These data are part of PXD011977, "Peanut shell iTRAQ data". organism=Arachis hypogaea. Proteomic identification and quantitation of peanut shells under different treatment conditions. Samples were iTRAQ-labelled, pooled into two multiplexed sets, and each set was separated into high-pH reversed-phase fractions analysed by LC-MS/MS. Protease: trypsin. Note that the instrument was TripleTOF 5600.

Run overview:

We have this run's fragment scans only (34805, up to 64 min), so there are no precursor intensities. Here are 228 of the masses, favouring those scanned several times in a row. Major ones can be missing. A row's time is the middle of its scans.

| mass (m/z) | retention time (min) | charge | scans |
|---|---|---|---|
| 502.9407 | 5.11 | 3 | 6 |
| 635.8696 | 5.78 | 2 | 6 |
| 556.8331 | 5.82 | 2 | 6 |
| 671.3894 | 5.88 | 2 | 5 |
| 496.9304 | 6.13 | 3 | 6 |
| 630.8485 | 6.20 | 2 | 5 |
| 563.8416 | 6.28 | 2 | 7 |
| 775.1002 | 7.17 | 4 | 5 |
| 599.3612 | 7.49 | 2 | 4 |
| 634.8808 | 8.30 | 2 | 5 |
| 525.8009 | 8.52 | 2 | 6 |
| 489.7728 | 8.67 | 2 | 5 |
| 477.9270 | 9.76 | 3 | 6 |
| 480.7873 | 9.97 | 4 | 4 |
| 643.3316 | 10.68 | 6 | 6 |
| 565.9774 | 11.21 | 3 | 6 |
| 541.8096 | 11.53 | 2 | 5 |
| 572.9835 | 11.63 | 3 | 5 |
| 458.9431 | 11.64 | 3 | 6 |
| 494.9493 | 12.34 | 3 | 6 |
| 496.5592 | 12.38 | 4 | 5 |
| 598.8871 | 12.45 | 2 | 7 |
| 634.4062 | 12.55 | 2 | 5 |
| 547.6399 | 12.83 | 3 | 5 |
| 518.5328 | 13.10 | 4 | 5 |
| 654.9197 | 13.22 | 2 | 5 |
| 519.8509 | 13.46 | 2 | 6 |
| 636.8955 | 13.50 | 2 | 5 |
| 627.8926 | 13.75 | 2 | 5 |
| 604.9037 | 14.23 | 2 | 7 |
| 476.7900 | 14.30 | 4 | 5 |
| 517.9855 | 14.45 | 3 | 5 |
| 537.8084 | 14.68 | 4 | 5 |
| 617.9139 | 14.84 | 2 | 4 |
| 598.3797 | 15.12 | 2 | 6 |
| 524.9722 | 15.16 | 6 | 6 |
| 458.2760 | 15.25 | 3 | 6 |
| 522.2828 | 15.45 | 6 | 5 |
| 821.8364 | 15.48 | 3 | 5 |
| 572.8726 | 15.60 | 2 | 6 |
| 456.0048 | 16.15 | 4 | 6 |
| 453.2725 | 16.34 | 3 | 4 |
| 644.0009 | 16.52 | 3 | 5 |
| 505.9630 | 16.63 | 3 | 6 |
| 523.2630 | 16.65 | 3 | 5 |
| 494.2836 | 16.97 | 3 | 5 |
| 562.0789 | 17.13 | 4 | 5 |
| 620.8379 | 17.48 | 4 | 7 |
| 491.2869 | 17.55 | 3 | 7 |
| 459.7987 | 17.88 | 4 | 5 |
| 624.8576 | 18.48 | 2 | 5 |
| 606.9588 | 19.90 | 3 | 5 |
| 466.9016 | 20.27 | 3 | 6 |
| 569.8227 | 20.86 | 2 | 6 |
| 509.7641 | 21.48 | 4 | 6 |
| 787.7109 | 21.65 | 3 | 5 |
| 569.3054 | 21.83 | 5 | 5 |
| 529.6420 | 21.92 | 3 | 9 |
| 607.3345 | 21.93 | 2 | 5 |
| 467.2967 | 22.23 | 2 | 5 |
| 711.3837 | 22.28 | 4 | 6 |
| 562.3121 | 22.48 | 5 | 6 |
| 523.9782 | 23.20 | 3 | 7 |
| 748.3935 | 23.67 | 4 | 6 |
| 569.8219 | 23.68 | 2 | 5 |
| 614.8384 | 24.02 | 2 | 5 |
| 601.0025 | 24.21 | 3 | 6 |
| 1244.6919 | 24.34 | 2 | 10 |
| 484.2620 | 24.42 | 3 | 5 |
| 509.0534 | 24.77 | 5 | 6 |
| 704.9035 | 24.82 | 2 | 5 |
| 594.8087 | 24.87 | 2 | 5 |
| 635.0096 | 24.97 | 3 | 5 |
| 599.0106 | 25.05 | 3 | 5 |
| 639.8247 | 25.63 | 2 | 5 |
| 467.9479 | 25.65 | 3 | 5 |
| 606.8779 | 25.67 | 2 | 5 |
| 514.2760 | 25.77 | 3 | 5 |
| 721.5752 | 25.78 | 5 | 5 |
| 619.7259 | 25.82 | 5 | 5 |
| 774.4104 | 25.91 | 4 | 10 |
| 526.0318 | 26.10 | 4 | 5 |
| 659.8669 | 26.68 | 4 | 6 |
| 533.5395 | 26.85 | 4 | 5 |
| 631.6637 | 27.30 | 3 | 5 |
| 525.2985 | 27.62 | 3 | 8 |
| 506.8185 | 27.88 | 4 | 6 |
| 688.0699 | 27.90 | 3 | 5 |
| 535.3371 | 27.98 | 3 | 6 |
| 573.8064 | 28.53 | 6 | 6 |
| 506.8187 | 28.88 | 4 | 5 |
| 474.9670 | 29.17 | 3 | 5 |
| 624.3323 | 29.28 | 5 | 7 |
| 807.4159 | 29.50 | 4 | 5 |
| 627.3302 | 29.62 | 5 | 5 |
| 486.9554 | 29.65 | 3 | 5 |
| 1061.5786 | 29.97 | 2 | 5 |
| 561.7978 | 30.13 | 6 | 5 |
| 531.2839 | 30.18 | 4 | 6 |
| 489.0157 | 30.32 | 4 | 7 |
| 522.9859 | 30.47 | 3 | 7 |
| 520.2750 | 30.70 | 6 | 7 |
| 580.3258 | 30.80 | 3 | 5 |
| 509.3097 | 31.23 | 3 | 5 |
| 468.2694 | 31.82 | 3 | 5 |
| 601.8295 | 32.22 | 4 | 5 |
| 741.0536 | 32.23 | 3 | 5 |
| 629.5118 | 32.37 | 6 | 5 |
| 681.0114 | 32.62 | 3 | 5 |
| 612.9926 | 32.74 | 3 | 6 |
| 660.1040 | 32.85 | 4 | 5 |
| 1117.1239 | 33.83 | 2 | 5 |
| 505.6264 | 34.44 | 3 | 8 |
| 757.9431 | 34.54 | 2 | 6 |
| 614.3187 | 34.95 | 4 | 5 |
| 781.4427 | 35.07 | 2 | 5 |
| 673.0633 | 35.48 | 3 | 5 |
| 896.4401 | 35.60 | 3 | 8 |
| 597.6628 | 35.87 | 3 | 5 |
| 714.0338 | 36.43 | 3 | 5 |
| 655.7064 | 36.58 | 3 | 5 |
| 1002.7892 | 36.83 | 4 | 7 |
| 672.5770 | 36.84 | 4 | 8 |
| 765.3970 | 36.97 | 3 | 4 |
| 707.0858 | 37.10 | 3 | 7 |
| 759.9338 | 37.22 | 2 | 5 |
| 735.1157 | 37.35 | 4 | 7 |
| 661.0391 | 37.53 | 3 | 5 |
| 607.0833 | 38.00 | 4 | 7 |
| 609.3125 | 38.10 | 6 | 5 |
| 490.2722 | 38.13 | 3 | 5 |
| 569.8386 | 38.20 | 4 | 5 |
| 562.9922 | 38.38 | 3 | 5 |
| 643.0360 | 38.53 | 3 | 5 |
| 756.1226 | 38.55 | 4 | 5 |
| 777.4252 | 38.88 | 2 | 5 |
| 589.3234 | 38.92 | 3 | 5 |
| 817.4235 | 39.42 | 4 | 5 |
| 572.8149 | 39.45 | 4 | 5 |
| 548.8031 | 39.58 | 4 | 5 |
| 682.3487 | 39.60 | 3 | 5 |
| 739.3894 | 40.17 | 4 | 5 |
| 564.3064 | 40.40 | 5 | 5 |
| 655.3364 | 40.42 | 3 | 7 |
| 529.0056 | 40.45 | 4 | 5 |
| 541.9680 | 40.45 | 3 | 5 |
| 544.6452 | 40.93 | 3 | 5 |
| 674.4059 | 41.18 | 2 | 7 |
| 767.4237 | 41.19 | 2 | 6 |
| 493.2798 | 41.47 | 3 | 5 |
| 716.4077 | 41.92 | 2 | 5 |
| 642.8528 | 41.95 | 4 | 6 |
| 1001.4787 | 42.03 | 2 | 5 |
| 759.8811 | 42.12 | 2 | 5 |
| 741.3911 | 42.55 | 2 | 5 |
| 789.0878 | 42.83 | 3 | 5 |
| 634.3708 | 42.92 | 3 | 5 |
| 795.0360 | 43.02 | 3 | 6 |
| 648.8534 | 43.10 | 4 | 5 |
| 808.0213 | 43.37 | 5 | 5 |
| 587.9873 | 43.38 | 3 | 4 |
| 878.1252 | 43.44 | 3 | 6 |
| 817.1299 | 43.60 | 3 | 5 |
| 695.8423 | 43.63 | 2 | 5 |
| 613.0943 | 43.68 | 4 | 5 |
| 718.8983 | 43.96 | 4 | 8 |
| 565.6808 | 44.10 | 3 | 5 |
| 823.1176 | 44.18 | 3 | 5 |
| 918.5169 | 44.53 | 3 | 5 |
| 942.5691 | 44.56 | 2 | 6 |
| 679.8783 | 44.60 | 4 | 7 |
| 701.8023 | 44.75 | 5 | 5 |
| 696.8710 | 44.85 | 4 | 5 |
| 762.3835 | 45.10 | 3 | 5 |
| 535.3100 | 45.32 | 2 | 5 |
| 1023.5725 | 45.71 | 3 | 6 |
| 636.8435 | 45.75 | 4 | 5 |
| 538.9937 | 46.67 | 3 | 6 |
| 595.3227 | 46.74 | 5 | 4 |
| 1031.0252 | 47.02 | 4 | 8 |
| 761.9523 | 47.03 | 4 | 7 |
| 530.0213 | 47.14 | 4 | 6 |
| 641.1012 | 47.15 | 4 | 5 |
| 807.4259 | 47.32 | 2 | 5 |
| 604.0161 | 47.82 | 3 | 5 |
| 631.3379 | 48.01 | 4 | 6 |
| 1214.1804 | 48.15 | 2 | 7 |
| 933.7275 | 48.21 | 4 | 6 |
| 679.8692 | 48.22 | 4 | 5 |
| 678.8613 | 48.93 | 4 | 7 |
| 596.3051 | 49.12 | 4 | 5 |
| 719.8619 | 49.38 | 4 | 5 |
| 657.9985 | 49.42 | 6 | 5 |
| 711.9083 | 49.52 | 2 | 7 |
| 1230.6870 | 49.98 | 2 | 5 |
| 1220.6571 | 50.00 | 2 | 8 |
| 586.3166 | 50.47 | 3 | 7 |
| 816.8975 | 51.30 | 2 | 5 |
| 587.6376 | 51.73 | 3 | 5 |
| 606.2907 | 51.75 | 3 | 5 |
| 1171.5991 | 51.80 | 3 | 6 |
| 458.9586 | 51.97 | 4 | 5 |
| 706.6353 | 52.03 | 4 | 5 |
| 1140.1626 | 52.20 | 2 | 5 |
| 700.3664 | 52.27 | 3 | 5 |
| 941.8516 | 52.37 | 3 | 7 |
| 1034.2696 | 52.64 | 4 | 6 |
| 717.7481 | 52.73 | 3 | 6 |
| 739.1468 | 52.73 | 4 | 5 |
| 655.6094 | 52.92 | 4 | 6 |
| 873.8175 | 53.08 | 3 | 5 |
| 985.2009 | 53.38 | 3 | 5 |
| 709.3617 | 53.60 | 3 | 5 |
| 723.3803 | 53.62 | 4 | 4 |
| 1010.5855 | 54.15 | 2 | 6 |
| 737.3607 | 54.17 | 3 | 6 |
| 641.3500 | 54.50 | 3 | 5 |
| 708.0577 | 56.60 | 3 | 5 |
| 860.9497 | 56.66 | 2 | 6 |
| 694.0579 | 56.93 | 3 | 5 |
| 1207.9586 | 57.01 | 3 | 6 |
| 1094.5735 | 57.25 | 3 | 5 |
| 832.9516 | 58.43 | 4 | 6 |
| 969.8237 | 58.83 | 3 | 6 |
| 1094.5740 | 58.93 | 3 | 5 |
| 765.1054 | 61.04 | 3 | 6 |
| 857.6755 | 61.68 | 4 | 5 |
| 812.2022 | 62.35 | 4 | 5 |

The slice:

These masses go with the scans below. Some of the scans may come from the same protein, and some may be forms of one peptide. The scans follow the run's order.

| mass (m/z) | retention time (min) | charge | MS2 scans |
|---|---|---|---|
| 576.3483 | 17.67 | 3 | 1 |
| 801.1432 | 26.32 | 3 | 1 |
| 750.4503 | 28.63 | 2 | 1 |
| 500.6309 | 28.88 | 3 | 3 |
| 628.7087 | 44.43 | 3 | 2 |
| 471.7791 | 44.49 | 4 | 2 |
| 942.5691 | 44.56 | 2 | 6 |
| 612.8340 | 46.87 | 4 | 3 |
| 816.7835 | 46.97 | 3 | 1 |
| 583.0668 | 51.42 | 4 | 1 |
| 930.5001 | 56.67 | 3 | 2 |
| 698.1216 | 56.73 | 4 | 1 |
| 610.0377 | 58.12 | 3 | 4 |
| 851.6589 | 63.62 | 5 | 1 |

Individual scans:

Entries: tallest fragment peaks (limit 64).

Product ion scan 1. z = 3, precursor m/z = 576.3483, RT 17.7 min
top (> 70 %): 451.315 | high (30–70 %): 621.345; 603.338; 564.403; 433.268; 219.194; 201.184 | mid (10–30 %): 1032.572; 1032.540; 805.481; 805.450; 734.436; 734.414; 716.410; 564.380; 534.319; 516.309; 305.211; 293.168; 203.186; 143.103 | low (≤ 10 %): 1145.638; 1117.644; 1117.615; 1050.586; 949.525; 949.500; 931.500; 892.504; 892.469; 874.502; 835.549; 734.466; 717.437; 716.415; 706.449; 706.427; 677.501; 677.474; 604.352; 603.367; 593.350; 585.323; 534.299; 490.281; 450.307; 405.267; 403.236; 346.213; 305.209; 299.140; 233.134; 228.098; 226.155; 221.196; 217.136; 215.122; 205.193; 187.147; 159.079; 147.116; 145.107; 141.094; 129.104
Annotation: y1 451.315 | y2 564.403 | y3 677.474 | y5 835.549 | b1 433.268 | b2 534.319 | b3 621.345 | b4 734.436 | b5 805.481 | b6 892.504 | b7 949.525 | b8 1050.586 | b2-H2O 516.309 | b3-H2O 603.338 | b4-H2O 716.415 | b6-H2O 874.502 | b7-H2O 931.500 | b8-H2O 1032.572 | b9-H2O 1145.638 | a3 593.350 | intact tag 305.211
ID: [+304.2054]-QTSIASGTLIK[+304.2054] (confident, 99%)
Source protein: Phosphotransferase (Ahy_A03g014503, A0A445DXW4)

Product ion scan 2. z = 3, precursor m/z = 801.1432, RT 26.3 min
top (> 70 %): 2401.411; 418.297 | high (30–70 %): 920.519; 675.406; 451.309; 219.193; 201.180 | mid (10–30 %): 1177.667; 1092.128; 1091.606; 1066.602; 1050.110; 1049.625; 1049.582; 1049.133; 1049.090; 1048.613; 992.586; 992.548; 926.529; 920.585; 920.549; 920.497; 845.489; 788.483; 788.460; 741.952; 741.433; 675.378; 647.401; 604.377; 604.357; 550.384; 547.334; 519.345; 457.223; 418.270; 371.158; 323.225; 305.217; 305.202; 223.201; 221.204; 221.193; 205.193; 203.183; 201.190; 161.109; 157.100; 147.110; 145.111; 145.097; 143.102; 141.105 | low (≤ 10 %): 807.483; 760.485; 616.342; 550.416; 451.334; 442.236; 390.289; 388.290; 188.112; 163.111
Annotation: y2 550.384 | y6 920.549 | y10++ 807.483 | b1 418.297 | b2 547.334 | b3 604.357 | b4 675.406 | b5 788.483 | b6 845.489 | b7 992.586 | b8 1049.582 | b13++ 926.529 | y3-H2O 647.401 | a2 519.345 | a5 760.485 | precursor 2401.411 | int(PSAD) 371.158
ID: [+304.2054]-IEGAIGFGK[+304.2054]PSADVK[+304.2054] (confident, 99%)
Source protein: Water stress and hypersensitive response domain-containing protein (Ahy_A07g031510, A0A445C427)

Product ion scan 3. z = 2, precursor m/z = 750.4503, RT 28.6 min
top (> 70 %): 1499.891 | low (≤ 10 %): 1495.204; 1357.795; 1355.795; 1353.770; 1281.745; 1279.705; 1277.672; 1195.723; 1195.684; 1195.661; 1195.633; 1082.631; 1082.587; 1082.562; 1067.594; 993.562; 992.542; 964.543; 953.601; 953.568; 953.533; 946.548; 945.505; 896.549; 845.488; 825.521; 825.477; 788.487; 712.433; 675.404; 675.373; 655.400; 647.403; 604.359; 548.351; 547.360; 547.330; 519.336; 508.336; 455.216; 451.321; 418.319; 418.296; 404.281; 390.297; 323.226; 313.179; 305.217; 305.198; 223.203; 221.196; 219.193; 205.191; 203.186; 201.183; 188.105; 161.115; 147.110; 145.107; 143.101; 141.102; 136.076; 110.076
Compared with scan 2, the neutral mass is about 901.52 Da lighter. Recurring here: scan 2's b1, b2, b3, b4, b5 and b6.
Annotation: y1 451.321 | y2 508.336 | y3 655.400 | y4 712.433 | y5 825.521 | y6 896.549 | y7 953.568 | y8 1082.631 | b1 418.296 | b2 547.330 | b3 604.359 | b4 675.404 | b5 788.487 | b6 845.488 | a1 390.297 | a2 519.336 | a4 647.403 | precursor 1499.891
ID: [+304.2054]-IEGAIGFGK[+304.2054] (confident, 99%)
Source protein: Water stress and hypersensitive response domain-containing protein (Ahy_A07g031510, A0A445C427)

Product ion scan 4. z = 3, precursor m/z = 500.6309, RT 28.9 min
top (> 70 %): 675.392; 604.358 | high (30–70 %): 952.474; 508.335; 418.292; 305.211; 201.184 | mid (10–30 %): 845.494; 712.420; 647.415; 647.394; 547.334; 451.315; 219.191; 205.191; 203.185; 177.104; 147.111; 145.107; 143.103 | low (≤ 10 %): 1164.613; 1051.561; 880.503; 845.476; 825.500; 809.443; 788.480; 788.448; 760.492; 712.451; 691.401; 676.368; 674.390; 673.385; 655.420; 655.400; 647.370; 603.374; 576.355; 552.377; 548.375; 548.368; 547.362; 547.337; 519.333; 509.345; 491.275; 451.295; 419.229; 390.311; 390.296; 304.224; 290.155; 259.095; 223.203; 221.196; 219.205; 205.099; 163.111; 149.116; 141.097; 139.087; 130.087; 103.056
Same neutral mass as scan 3, in a different charge state and at about the same time. The peaks in common include that scan's b3, b4, b5, b6, y1, y2, y3 and y4.
Annotation: y1 451.315 | y2 508.335 | y3 655.400 | y4 712.420 | y5 825.500 | b1 418.292 | b2 547.337 | b3 604.358 | b4 675.392 | b5 788.480 | b6 845.494 | a1 390.296 | a2 519.333 | a3 576.355 | a4 647.394 | intact tag 305.211
ID: [+304.2054]-IEGAIGFGK[+304.2054] (confident, 99%)
Source protein: Water stress and hypersensitive response domain-containing protein (Ahy_A07g031510, A0A445C427)

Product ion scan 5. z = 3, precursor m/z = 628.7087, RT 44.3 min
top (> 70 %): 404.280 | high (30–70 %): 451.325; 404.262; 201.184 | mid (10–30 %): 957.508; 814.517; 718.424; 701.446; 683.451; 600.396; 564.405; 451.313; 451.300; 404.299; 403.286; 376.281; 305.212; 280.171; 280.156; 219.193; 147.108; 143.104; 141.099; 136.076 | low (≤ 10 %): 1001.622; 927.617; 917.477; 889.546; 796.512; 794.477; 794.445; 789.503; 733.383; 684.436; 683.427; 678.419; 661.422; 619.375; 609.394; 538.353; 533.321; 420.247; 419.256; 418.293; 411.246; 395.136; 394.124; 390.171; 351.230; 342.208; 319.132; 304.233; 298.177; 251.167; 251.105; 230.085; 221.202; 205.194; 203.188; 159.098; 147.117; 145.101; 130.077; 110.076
Annotation: y1 451.313 | y2 564.405 | y4 794.445 | y5 957.508 | b1 404.280 | b3 600.396 | b4 701.446 | b5 814.517 | b6 927.617 | y3-H2O 661.422 | b4-H2O 683.451 | b5-H2O 796.512 | a1 376.281 | int(YDD) 394.124 | immonium Y 136.076 | intact tag 305.212
ID: [+304.2054]-VPVTLIYDDIK[+304.2054] (confident, 99%)
Source protein: Water stress and hypersensitive response domain-containing protein (Ahy_A07g031510, A0A445C427)

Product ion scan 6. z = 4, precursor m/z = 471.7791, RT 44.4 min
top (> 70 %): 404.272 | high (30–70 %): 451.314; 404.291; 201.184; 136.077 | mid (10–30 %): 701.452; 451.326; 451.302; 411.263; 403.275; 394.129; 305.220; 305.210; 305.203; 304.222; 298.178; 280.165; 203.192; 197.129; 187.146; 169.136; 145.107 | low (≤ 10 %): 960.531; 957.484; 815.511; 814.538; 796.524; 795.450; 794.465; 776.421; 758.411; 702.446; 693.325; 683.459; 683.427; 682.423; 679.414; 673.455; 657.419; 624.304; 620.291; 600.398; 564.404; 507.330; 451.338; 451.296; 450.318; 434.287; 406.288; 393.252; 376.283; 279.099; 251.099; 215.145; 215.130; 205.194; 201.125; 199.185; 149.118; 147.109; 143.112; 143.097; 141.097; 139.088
Same neutral mass as scan 5, in a different charge state and at about the same time. The peaks in common include scan 5's b3, b4, y1 and y2.
Annotation: y1 451.314 | y2 564.404 | y4 794.465 | b3 600.398 | b4 701.452 | b5 814.538 | y1-NH3 434.287 | b4-H2O 683.427 | b5-H2O 796.524 | a1 376.283 | a4 673.455 | int(PVT-H2O) 280.165 | int(PVT) 298.178 | int(PVTL) 411.263 | immonium Y 136.077
ID: [+304.2054]-VPVTLIYDDIK[+304.2054] (confident, 99%)
Source protein: Water stress and hypersensitive response domain-containing protein (Ahy_A07g031510, A0A445C427)

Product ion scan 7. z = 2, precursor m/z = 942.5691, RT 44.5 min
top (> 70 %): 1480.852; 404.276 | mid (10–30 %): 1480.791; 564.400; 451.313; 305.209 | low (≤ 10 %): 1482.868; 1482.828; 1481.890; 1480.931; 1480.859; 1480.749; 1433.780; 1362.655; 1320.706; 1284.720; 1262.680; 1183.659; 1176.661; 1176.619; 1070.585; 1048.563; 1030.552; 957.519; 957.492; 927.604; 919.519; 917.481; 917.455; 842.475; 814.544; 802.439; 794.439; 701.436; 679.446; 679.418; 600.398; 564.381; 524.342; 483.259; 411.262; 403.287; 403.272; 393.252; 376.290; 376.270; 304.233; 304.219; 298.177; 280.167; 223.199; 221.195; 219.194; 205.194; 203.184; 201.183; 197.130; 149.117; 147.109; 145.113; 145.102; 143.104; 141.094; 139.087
The same neutral mass as scan 5, at another charge and at about the same time. Recurring here: that scan's b1, b3, b4, b6, y1, y2, y4 and y5.
Annotation: y1 451.313 | y2 564.400 | y3 679.418 | y4 794.439 | y5 957.519 | y6 1070.585 | y7 1183.659 | y8 1284.720 | y10 1480.859 | b1 404.276 | b3 600.398 | b4 701.436 | b5 814.544 | b6 927.604 | b9 1320.706 | b10 1433.780 | a1 376.290 | int(PVTLI) 524.342 | intact tag 305.209
ID: [+304.2054]-VPVTLIYDDIK[+304.2054] (confident, 99%)
Source protein: Water stress and hypersensitive response domain-containing protein (Ahy_A07g031510, A0A445C427)

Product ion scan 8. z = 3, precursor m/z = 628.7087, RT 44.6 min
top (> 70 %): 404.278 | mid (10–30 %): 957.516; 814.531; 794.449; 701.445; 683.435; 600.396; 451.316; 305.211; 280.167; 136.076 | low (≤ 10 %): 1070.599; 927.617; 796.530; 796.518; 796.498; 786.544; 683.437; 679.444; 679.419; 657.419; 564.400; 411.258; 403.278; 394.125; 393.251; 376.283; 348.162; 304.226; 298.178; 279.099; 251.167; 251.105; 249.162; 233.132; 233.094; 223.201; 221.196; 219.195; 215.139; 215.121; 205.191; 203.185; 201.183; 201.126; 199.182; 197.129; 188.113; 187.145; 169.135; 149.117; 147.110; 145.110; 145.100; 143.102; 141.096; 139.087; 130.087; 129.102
The same precursor as scan 5 and at about the same time. Shared peaks include that scan's b3, b4, b5, b6, y1, y2, y4 and y5.
Annotation: y1 451.316 | y2 564.400 | y3 679.419 | y4 794.449 | y5 957.516 | y6 1070.599 | b1 404.278 | b3 600.396 | b4 701.445 | b5 814.531 | b6 927.617 | b4-H2O 683.437 | b5-H2O 796.518 | a1 376.283 | int(PV-CO) 169.135 | int(TL-CO) 187.145 | int(PV) 197.129 | int(TL) 215.139 | int(YDD) 394.125 | int(PVTL) 411.258 | immonium Y 136.076 | intact tag 305.211
ID: [+304.2054]-VPVTLIYDDIK[+304.2054] (confident, 99%)
Source protein: Water stress and hypersensitive response domain-containing protein (Ahy_A07g031510, A0A445C427)

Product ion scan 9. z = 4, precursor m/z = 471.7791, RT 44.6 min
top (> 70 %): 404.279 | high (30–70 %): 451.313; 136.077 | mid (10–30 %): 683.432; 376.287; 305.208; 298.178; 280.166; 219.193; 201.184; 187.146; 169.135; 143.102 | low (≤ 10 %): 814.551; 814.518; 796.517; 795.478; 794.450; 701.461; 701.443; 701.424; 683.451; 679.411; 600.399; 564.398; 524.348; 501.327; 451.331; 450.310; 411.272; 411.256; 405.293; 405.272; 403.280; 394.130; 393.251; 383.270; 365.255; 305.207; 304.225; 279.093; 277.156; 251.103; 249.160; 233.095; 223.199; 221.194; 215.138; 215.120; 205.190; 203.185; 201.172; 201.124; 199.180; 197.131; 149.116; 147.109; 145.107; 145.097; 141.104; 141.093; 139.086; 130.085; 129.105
Same precursor as scan 6 and at about the same time. Recurring here: scan 6's b3, b4, y1, y2 and y4.
Annotation: y1 451.313 | y2 564.398 | y3 679.411 | y4 794.450 | b1 404.279 | b2 501.327 | b3 600.399 | b4 701.443 | b5 814.518 | b4-H2O 683.432 | b5-H2O 796.517 | a1 376.287 | int(TL) 215.138 | int(YD-CO) 251.103 | int(YD) 279.093 | int(PVTL) 411.256 | immonium Y 136.077 | intact tag 305.208
ID: [+304.2054]-VPVTLIYDDIK[+304.2054] (confident, 99%)
Source protein: Water stress and hypersensitive response domain-containing protein (Ahy_A07g031510, A0A445C427)

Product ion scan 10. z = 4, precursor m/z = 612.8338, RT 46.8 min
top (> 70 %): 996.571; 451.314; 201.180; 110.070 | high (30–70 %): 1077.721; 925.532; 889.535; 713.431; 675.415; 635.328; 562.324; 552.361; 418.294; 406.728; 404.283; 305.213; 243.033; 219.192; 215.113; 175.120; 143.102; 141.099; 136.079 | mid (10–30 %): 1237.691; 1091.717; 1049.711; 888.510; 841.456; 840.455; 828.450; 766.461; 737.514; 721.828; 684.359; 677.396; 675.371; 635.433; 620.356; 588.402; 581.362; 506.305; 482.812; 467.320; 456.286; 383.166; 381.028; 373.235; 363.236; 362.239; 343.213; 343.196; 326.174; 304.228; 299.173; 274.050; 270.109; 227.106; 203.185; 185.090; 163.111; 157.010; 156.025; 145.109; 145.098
Annotation: y1 175.120 | y3 343.213 | y4 456.286 | y7 713.431 | y8 828.450 | b3 562.324 | b5++ 406.728 | b6 925.532 | b7 996.571 | b10++ 684.359 | y3-NH3 326.174 | y5-NH3 552.361 | b10-H2O++ 675.371 | int(GPD) 270.109 | immonium H 110.070 | intact tag 305.213
ID: [+304.2054]-ADALHLAIEEVGPDGSLIPAR (probable, 90%)
Source protein: Probable 6-phosphogluconolactonase (Ahy_B05g077116, A0A444Z4E0)

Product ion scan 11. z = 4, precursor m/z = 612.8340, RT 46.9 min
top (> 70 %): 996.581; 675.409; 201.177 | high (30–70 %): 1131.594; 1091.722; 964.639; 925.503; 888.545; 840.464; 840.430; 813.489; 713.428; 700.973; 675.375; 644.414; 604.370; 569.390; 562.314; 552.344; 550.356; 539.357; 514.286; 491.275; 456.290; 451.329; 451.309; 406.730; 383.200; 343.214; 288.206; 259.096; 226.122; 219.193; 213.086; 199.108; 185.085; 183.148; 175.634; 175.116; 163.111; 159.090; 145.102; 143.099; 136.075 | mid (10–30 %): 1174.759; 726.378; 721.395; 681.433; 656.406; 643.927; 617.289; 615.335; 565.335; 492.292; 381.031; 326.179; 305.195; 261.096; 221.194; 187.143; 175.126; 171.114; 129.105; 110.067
Same precursor as scan 10 and at about the same time. The peaks in common include that scan's b3, b5++, b7, y1, y3, y4 and y7.
Annotation: y1 175.116 | y3 343.214 | y4 456.290 | y6 656.406 | y7 713.428 | y9 925.503 | b2 491.275 | b3 562.314 | b4 675.409 | b5++ 406.730 | b7 996.581 | y3-NH3 326.179 | y5-NH3 552.344 | b10-H2O++ 675.375
ID: [+304.2054]-ADALHLAIEEVGPDGSLIPAR (confident, 99%)
Source protein: Probable 6-phosphogluconolactonase (Ahy_B05g077116, A0A444Z4E0)

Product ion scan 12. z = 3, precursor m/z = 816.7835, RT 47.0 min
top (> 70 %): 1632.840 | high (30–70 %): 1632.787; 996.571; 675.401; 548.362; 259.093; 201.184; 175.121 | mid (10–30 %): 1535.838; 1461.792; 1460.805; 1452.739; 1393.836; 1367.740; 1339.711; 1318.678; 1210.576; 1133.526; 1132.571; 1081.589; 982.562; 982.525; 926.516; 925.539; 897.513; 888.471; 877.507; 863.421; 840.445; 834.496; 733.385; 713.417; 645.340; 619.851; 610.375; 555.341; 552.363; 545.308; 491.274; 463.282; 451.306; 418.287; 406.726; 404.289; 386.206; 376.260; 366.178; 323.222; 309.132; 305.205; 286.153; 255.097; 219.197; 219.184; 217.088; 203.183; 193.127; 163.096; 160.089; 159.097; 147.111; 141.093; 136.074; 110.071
Same neutral mass as scan 11, at another charge and at about the same time. Shared peaks include scan 11's b2, b4, b5++, b7, y1 and y7.
Annotation: y1 175.121 | y7 713.417 | y10 982.525 | y11 1081.589 | y13 1339.711 | y14 1452.739 | b2 491.274 | b4 675.401 | b5++ 406.726 | b6 925.539 | b6++ 463.282 | b7 996.571 | b8++ 555.341 | b9++ 619.851 | b10 1367.740 | immonium H 110.071
ID: [+304.2054]-ADALHLAIEEVGPDGSLIPAR (confident, 99%)
Source protein: Probable 6-phosphogluconolactonase (Ahy_B05g077116, A0A444Z4E0)

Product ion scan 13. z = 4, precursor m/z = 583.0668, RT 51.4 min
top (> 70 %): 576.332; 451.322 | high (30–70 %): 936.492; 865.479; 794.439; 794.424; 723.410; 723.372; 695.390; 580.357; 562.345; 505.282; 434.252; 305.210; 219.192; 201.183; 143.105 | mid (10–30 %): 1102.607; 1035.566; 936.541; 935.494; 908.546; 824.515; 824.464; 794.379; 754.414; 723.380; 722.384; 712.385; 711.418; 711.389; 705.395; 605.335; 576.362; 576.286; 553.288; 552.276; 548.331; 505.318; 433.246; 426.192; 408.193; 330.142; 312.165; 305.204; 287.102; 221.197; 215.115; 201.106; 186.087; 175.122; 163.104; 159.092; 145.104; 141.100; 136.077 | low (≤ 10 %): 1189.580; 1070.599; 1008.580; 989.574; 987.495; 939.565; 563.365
Annotation: y1 451.322 | y2 580.357 | y3 711.389 | y6++ 505.282 | b1 434.252 | b3 576.332 | b4 723.410 | b5 794.439 | b6 865.479 | b7 936.492 | b8 1035.566 | y2-H2O 562.345 | b4-H2O 705.395 | a3 548.331 | intact tag 305.210
ID: [+304.2054]-EAAFAAAVLGDNALMEK[+304.2054] (confident, 99%)
Source protein: Uncharacterized protein (Ahy_B06g080848, A0A444YJA2)

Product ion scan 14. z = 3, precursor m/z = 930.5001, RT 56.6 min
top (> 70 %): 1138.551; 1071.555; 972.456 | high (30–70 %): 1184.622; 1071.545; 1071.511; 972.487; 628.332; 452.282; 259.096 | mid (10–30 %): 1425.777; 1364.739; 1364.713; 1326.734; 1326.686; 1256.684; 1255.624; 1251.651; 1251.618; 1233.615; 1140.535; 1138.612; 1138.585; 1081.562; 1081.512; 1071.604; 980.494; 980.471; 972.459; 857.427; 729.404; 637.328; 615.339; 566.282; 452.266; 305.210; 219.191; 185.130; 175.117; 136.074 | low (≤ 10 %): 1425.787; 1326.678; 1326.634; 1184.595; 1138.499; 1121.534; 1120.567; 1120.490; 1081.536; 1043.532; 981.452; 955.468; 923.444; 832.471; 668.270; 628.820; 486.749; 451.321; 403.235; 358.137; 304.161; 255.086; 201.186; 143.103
Annotation: y1 175.117 | y2 304.161 | y3 403.235 | y5 637.328 | y8 923.444 | y9 980.471 | y10 1081.536 | y11 1138.551 | y12 1251.618 | y13 1364.713 | b1 452.282 | b2 615.339 | b5 972.459 | b6 1071.545 | b7 1184.622 | b9 1326.686 | b10 1425.777 | y11-NH3 1121.534 | y12-H2O 1233.615 | int(NQD) 358.137 | immonium Y 136.074 | intact tag 305.210
ID: [+304.2054]-FYNQDVIAAVILGTGTNAAYVER (confident, 99%)
Source protein: Phosphotransferase (Ahy_A03g014503, A0A445DXW4)

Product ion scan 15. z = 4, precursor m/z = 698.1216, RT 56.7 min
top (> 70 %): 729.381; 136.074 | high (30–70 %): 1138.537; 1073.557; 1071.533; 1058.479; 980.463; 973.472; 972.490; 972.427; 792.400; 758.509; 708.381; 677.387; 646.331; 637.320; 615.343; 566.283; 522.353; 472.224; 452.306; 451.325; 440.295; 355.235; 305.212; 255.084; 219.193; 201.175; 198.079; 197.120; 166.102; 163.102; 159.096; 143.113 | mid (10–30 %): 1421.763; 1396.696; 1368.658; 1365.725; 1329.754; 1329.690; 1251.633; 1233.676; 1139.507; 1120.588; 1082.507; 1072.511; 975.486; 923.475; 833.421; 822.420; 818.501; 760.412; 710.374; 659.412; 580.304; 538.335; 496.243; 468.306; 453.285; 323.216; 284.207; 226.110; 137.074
The same neutral mass as scan 14, in a different charge state and at about the same time. Recurring here: that scan's b2, b6, y5, y9, y11 and y12.
Annotation: y4 566.283 | y5 637.320 | y6 708.381 | y7 822.420 | y8 923.475 | y9 980.463 | y11 1138.537 | y12 1251.633 | b2 615.343 | b3 729.381 | b5 972.490 | b6 1071.533 | int(VIAA) 355.235 | immonium Y 136.074 | intact tag 305.212
ID: [+304.2054]-FYNQDVIAAVILGTGTNAAYVER (confident, 99%)
Source protein: Phosphotransferase (Ahy_A03g014503, A0A445DXW4)

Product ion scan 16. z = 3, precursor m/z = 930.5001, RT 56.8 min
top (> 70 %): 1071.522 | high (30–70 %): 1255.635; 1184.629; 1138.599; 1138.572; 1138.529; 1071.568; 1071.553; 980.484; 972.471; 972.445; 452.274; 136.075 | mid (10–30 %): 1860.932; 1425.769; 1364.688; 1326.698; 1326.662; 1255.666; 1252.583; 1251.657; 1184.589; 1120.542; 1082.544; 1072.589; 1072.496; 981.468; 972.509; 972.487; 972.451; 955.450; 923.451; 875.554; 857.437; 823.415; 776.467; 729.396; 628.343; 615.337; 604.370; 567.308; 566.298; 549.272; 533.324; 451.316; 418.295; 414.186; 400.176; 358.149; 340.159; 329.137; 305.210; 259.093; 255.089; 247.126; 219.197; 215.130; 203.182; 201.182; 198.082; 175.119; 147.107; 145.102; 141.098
Same precursor as scan 14 and at about the same time. Recurring here: scan 14's b6, b7, b9, b10, y1, y8, y9 and y11.
Annotation: y1 175.119 | y4 566.298 | y8 923.451 | y9 980.484 | y11 1138.529 | y12 1251.657 | b1 452.274 | b2 615.337 | b3 729.396 | b4 857.437 | b5 972.471 | b6 1071.553 | b7 1184.629 | b8 1255.666 | b9 1326.698 | b10 1425.769 | y4-NH3 549.272 | y11-H2O 1120.542 | b5-NH3 955.450 | immonium Y 136.075 | intact tag 305.210
ID: [+304.2054]-FYNQDVIAAVILGTGTNAAYVER (confident, 99%)
Source protein: Phosphotransferase (Ahy_A03g014503, A0A445DXW4)

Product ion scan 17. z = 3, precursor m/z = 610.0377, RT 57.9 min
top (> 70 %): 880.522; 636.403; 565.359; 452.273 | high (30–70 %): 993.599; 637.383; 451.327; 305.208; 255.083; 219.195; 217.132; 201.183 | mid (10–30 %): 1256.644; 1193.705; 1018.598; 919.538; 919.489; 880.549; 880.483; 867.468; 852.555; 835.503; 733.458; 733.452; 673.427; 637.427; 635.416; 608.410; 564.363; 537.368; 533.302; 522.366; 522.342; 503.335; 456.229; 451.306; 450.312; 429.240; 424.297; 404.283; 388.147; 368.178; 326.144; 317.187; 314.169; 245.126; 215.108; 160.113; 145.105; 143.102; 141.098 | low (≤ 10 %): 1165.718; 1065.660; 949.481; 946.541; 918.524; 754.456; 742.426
Annotation: y1 451.327 | y5 835.503 | b1 452.273 | b2 565.359 | b3 636.403 | b4 733.452 | b5 880.522 | b6 993.599 | b8 1193.705 | a2 537.368 | a3 608.410 | int(LAE) 314.169
ID: [+304.2054]-FIAPFLAELAK[+304.2054] (confident, 99%)
Source protein: Thioredoxin domain-containing protein (Ahy_Scaffold1g106695, A0A444WRB8)

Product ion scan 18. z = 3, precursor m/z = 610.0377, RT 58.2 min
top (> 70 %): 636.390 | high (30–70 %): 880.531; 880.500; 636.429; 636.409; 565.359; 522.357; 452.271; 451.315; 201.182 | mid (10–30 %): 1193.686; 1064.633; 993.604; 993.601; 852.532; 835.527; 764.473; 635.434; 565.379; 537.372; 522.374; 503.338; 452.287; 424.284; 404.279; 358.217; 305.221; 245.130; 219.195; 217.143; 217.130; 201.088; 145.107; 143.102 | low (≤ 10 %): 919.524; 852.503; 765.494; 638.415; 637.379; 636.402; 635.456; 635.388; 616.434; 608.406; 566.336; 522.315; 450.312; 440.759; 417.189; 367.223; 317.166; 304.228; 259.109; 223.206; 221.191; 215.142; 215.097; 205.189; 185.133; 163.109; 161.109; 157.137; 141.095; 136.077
The same precursor as scan 17 and at about the same time. The peaks in common include scan 17's b2, b3, b5, b6, b8 and y1.
Annotation: y1 451.315 | y2 522.357 | y3 635.434 | y4 764.473 | y5 835.527 | b1 452.287 | b2 565.359 | b3 636.402 | b5 880.531 | b6 993.604 | b7 1064.633 | b8 1193.686 | a1 424.284 | a2 537.372 | a3 608.406 | a5 852.532
ID: [+304.2054]-FIAPFLAELAK[+304.2054] (confident, 99%)
Source protein: Thioredoxin domain-containing protein (Ahy_Scaffold1g106695, A0A444WRB8)

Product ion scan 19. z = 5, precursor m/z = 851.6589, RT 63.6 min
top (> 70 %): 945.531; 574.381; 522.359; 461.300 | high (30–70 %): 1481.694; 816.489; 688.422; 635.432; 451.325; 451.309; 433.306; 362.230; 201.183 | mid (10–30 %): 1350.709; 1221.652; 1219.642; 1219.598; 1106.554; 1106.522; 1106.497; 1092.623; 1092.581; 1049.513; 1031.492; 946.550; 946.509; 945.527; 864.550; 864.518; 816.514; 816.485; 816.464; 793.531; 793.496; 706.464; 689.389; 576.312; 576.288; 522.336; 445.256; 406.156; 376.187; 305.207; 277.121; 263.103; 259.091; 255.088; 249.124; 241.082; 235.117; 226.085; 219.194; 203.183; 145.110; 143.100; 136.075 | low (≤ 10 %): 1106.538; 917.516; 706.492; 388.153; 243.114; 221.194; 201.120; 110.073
Annotation: y1 451.325 | y2 522.359 | y3 635.432 | y4 706.464 | y5 793.496 | y6 864.550 | b1 362.230 | b2 461.300 | b3 574.381 | b4 688.422 | b5 816.489 | b6 945.531 | b7 1092.581 | b8 1221.652 | b9 1350.709 | a2 433.306 | int(PH) 235.117 | int(EE-H2O) 241.082 | int(EE) 259.091 | int(FD) 263.103 | int(LFD) 376.187 | int(EFE) 406.156 | int(IPPH) 445.256 | immonium H 110.073
ID: [+304.2054]-GVINQEFEEVSIPPHLMIGSSEGLFDFIASALAK[+304.2054] (probable, 90%)
Source protein: Phosphotransferase (Ahy_A03g014503, A0A445DXW4)

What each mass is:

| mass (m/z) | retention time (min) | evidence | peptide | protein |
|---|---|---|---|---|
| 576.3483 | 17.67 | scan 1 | [+304.2054]-QTSIASGTLIK[+304.2054] | Phosphotransferase (A0A445DXW4) |
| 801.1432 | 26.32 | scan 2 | [+304.2054]-IEGAIGFGK[+304.2054]PSADVK[+304.2054] | Water stress and hypersensitive response domain-containing protein (A0A445C427) |
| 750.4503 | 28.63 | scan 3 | [+304.2054]-IEGAIGFGK[+304.2054] | Water stress and hypersensitive response domain-containing protein (A0A445C427) |
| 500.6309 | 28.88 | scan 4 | [+304.2054]-IEGAIGFGK[+304.2054] | Water stress and hypersensitive response domain-containing protein (A0A445C427) |
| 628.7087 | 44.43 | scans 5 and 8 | [+304.2054]-VPVTLIYDDIK[+304.2054] | Water stress and hypersensitive response domain-containing protein (A0A445C427) |
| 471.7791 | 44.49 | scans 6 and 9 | [+304.2054]-VPVTLIYDDIK[+304.2054] | Water stress and hypersensitive response domain-containing protein (A0A445C427) |
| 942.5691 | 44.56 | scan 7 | [+304.2054]-VPVTLIYDDIK[+304.2054] | Water stress and hypersensitive response domain-containing protein (A0A445C427) |
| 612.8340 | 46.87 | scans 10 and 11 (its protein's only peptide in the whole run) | [+304.2054]-ADALHLAIEEVGPDGSLIPAR | Probable 6-phosphogluconolactonase (A0A444Z4E0) (rests on one peptide) |
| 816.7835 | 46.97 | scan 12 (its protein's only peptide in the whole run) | [+304.2054]-ADALHLAIEEVGPDGSLIPAR | Probable 6-phosphogluconolactonase (A0A444Z4E0) (rests on one peptide) |
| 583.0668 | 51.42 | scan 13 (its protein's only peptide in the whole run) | [+304.2054]-EAAFAAAVLGDNALMEK[+304.2054] | Uncharacterized protein (A0A444YJA2) (rests on one peptide) |
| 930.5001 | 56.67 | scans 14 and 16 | [+304.2054]-FYNQDVIAAVILGTGTNAAYVER | Phosphotransferase (A0A445DXW4) |
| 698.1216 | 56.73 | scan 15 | [+304.2054]-FYNQDVIAAVILGTGTNAAYVER | Phosphotransferase (A0A445DXW4) |
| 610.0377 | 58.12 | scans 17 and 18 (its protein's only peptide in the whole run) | [+304.2054]-FIAPFLAELAK[+304.2054] | Thioredoxin domain-containing protein (A0A444WRB8) (rests on one peptide) |
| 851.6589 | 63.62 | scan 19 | [+304.2054]-GVINQEFEEVSIPPHLMIGSSEGLFDFIASALAK[+304.2054] | Phosphotransferase (A0A445DXW4) |

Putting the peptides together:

- Scans 1, 14, 15, 16 and 19: 3 peptides of Phosphotransferase (Ahy_A03g014503, A0A445DXW4). These scans cover residues 168-201, 230-240 and 288-310 of its 546 residues.
- Scans 2, 3, 4, 5, 6, 7, 8 and 9: 3 peptides of Water stress and hypersensitive response domain-containing protein (Ahy_A07g031510, A0A445C427). These scans cover residues 47-61 and 126-136 of its 324 residues.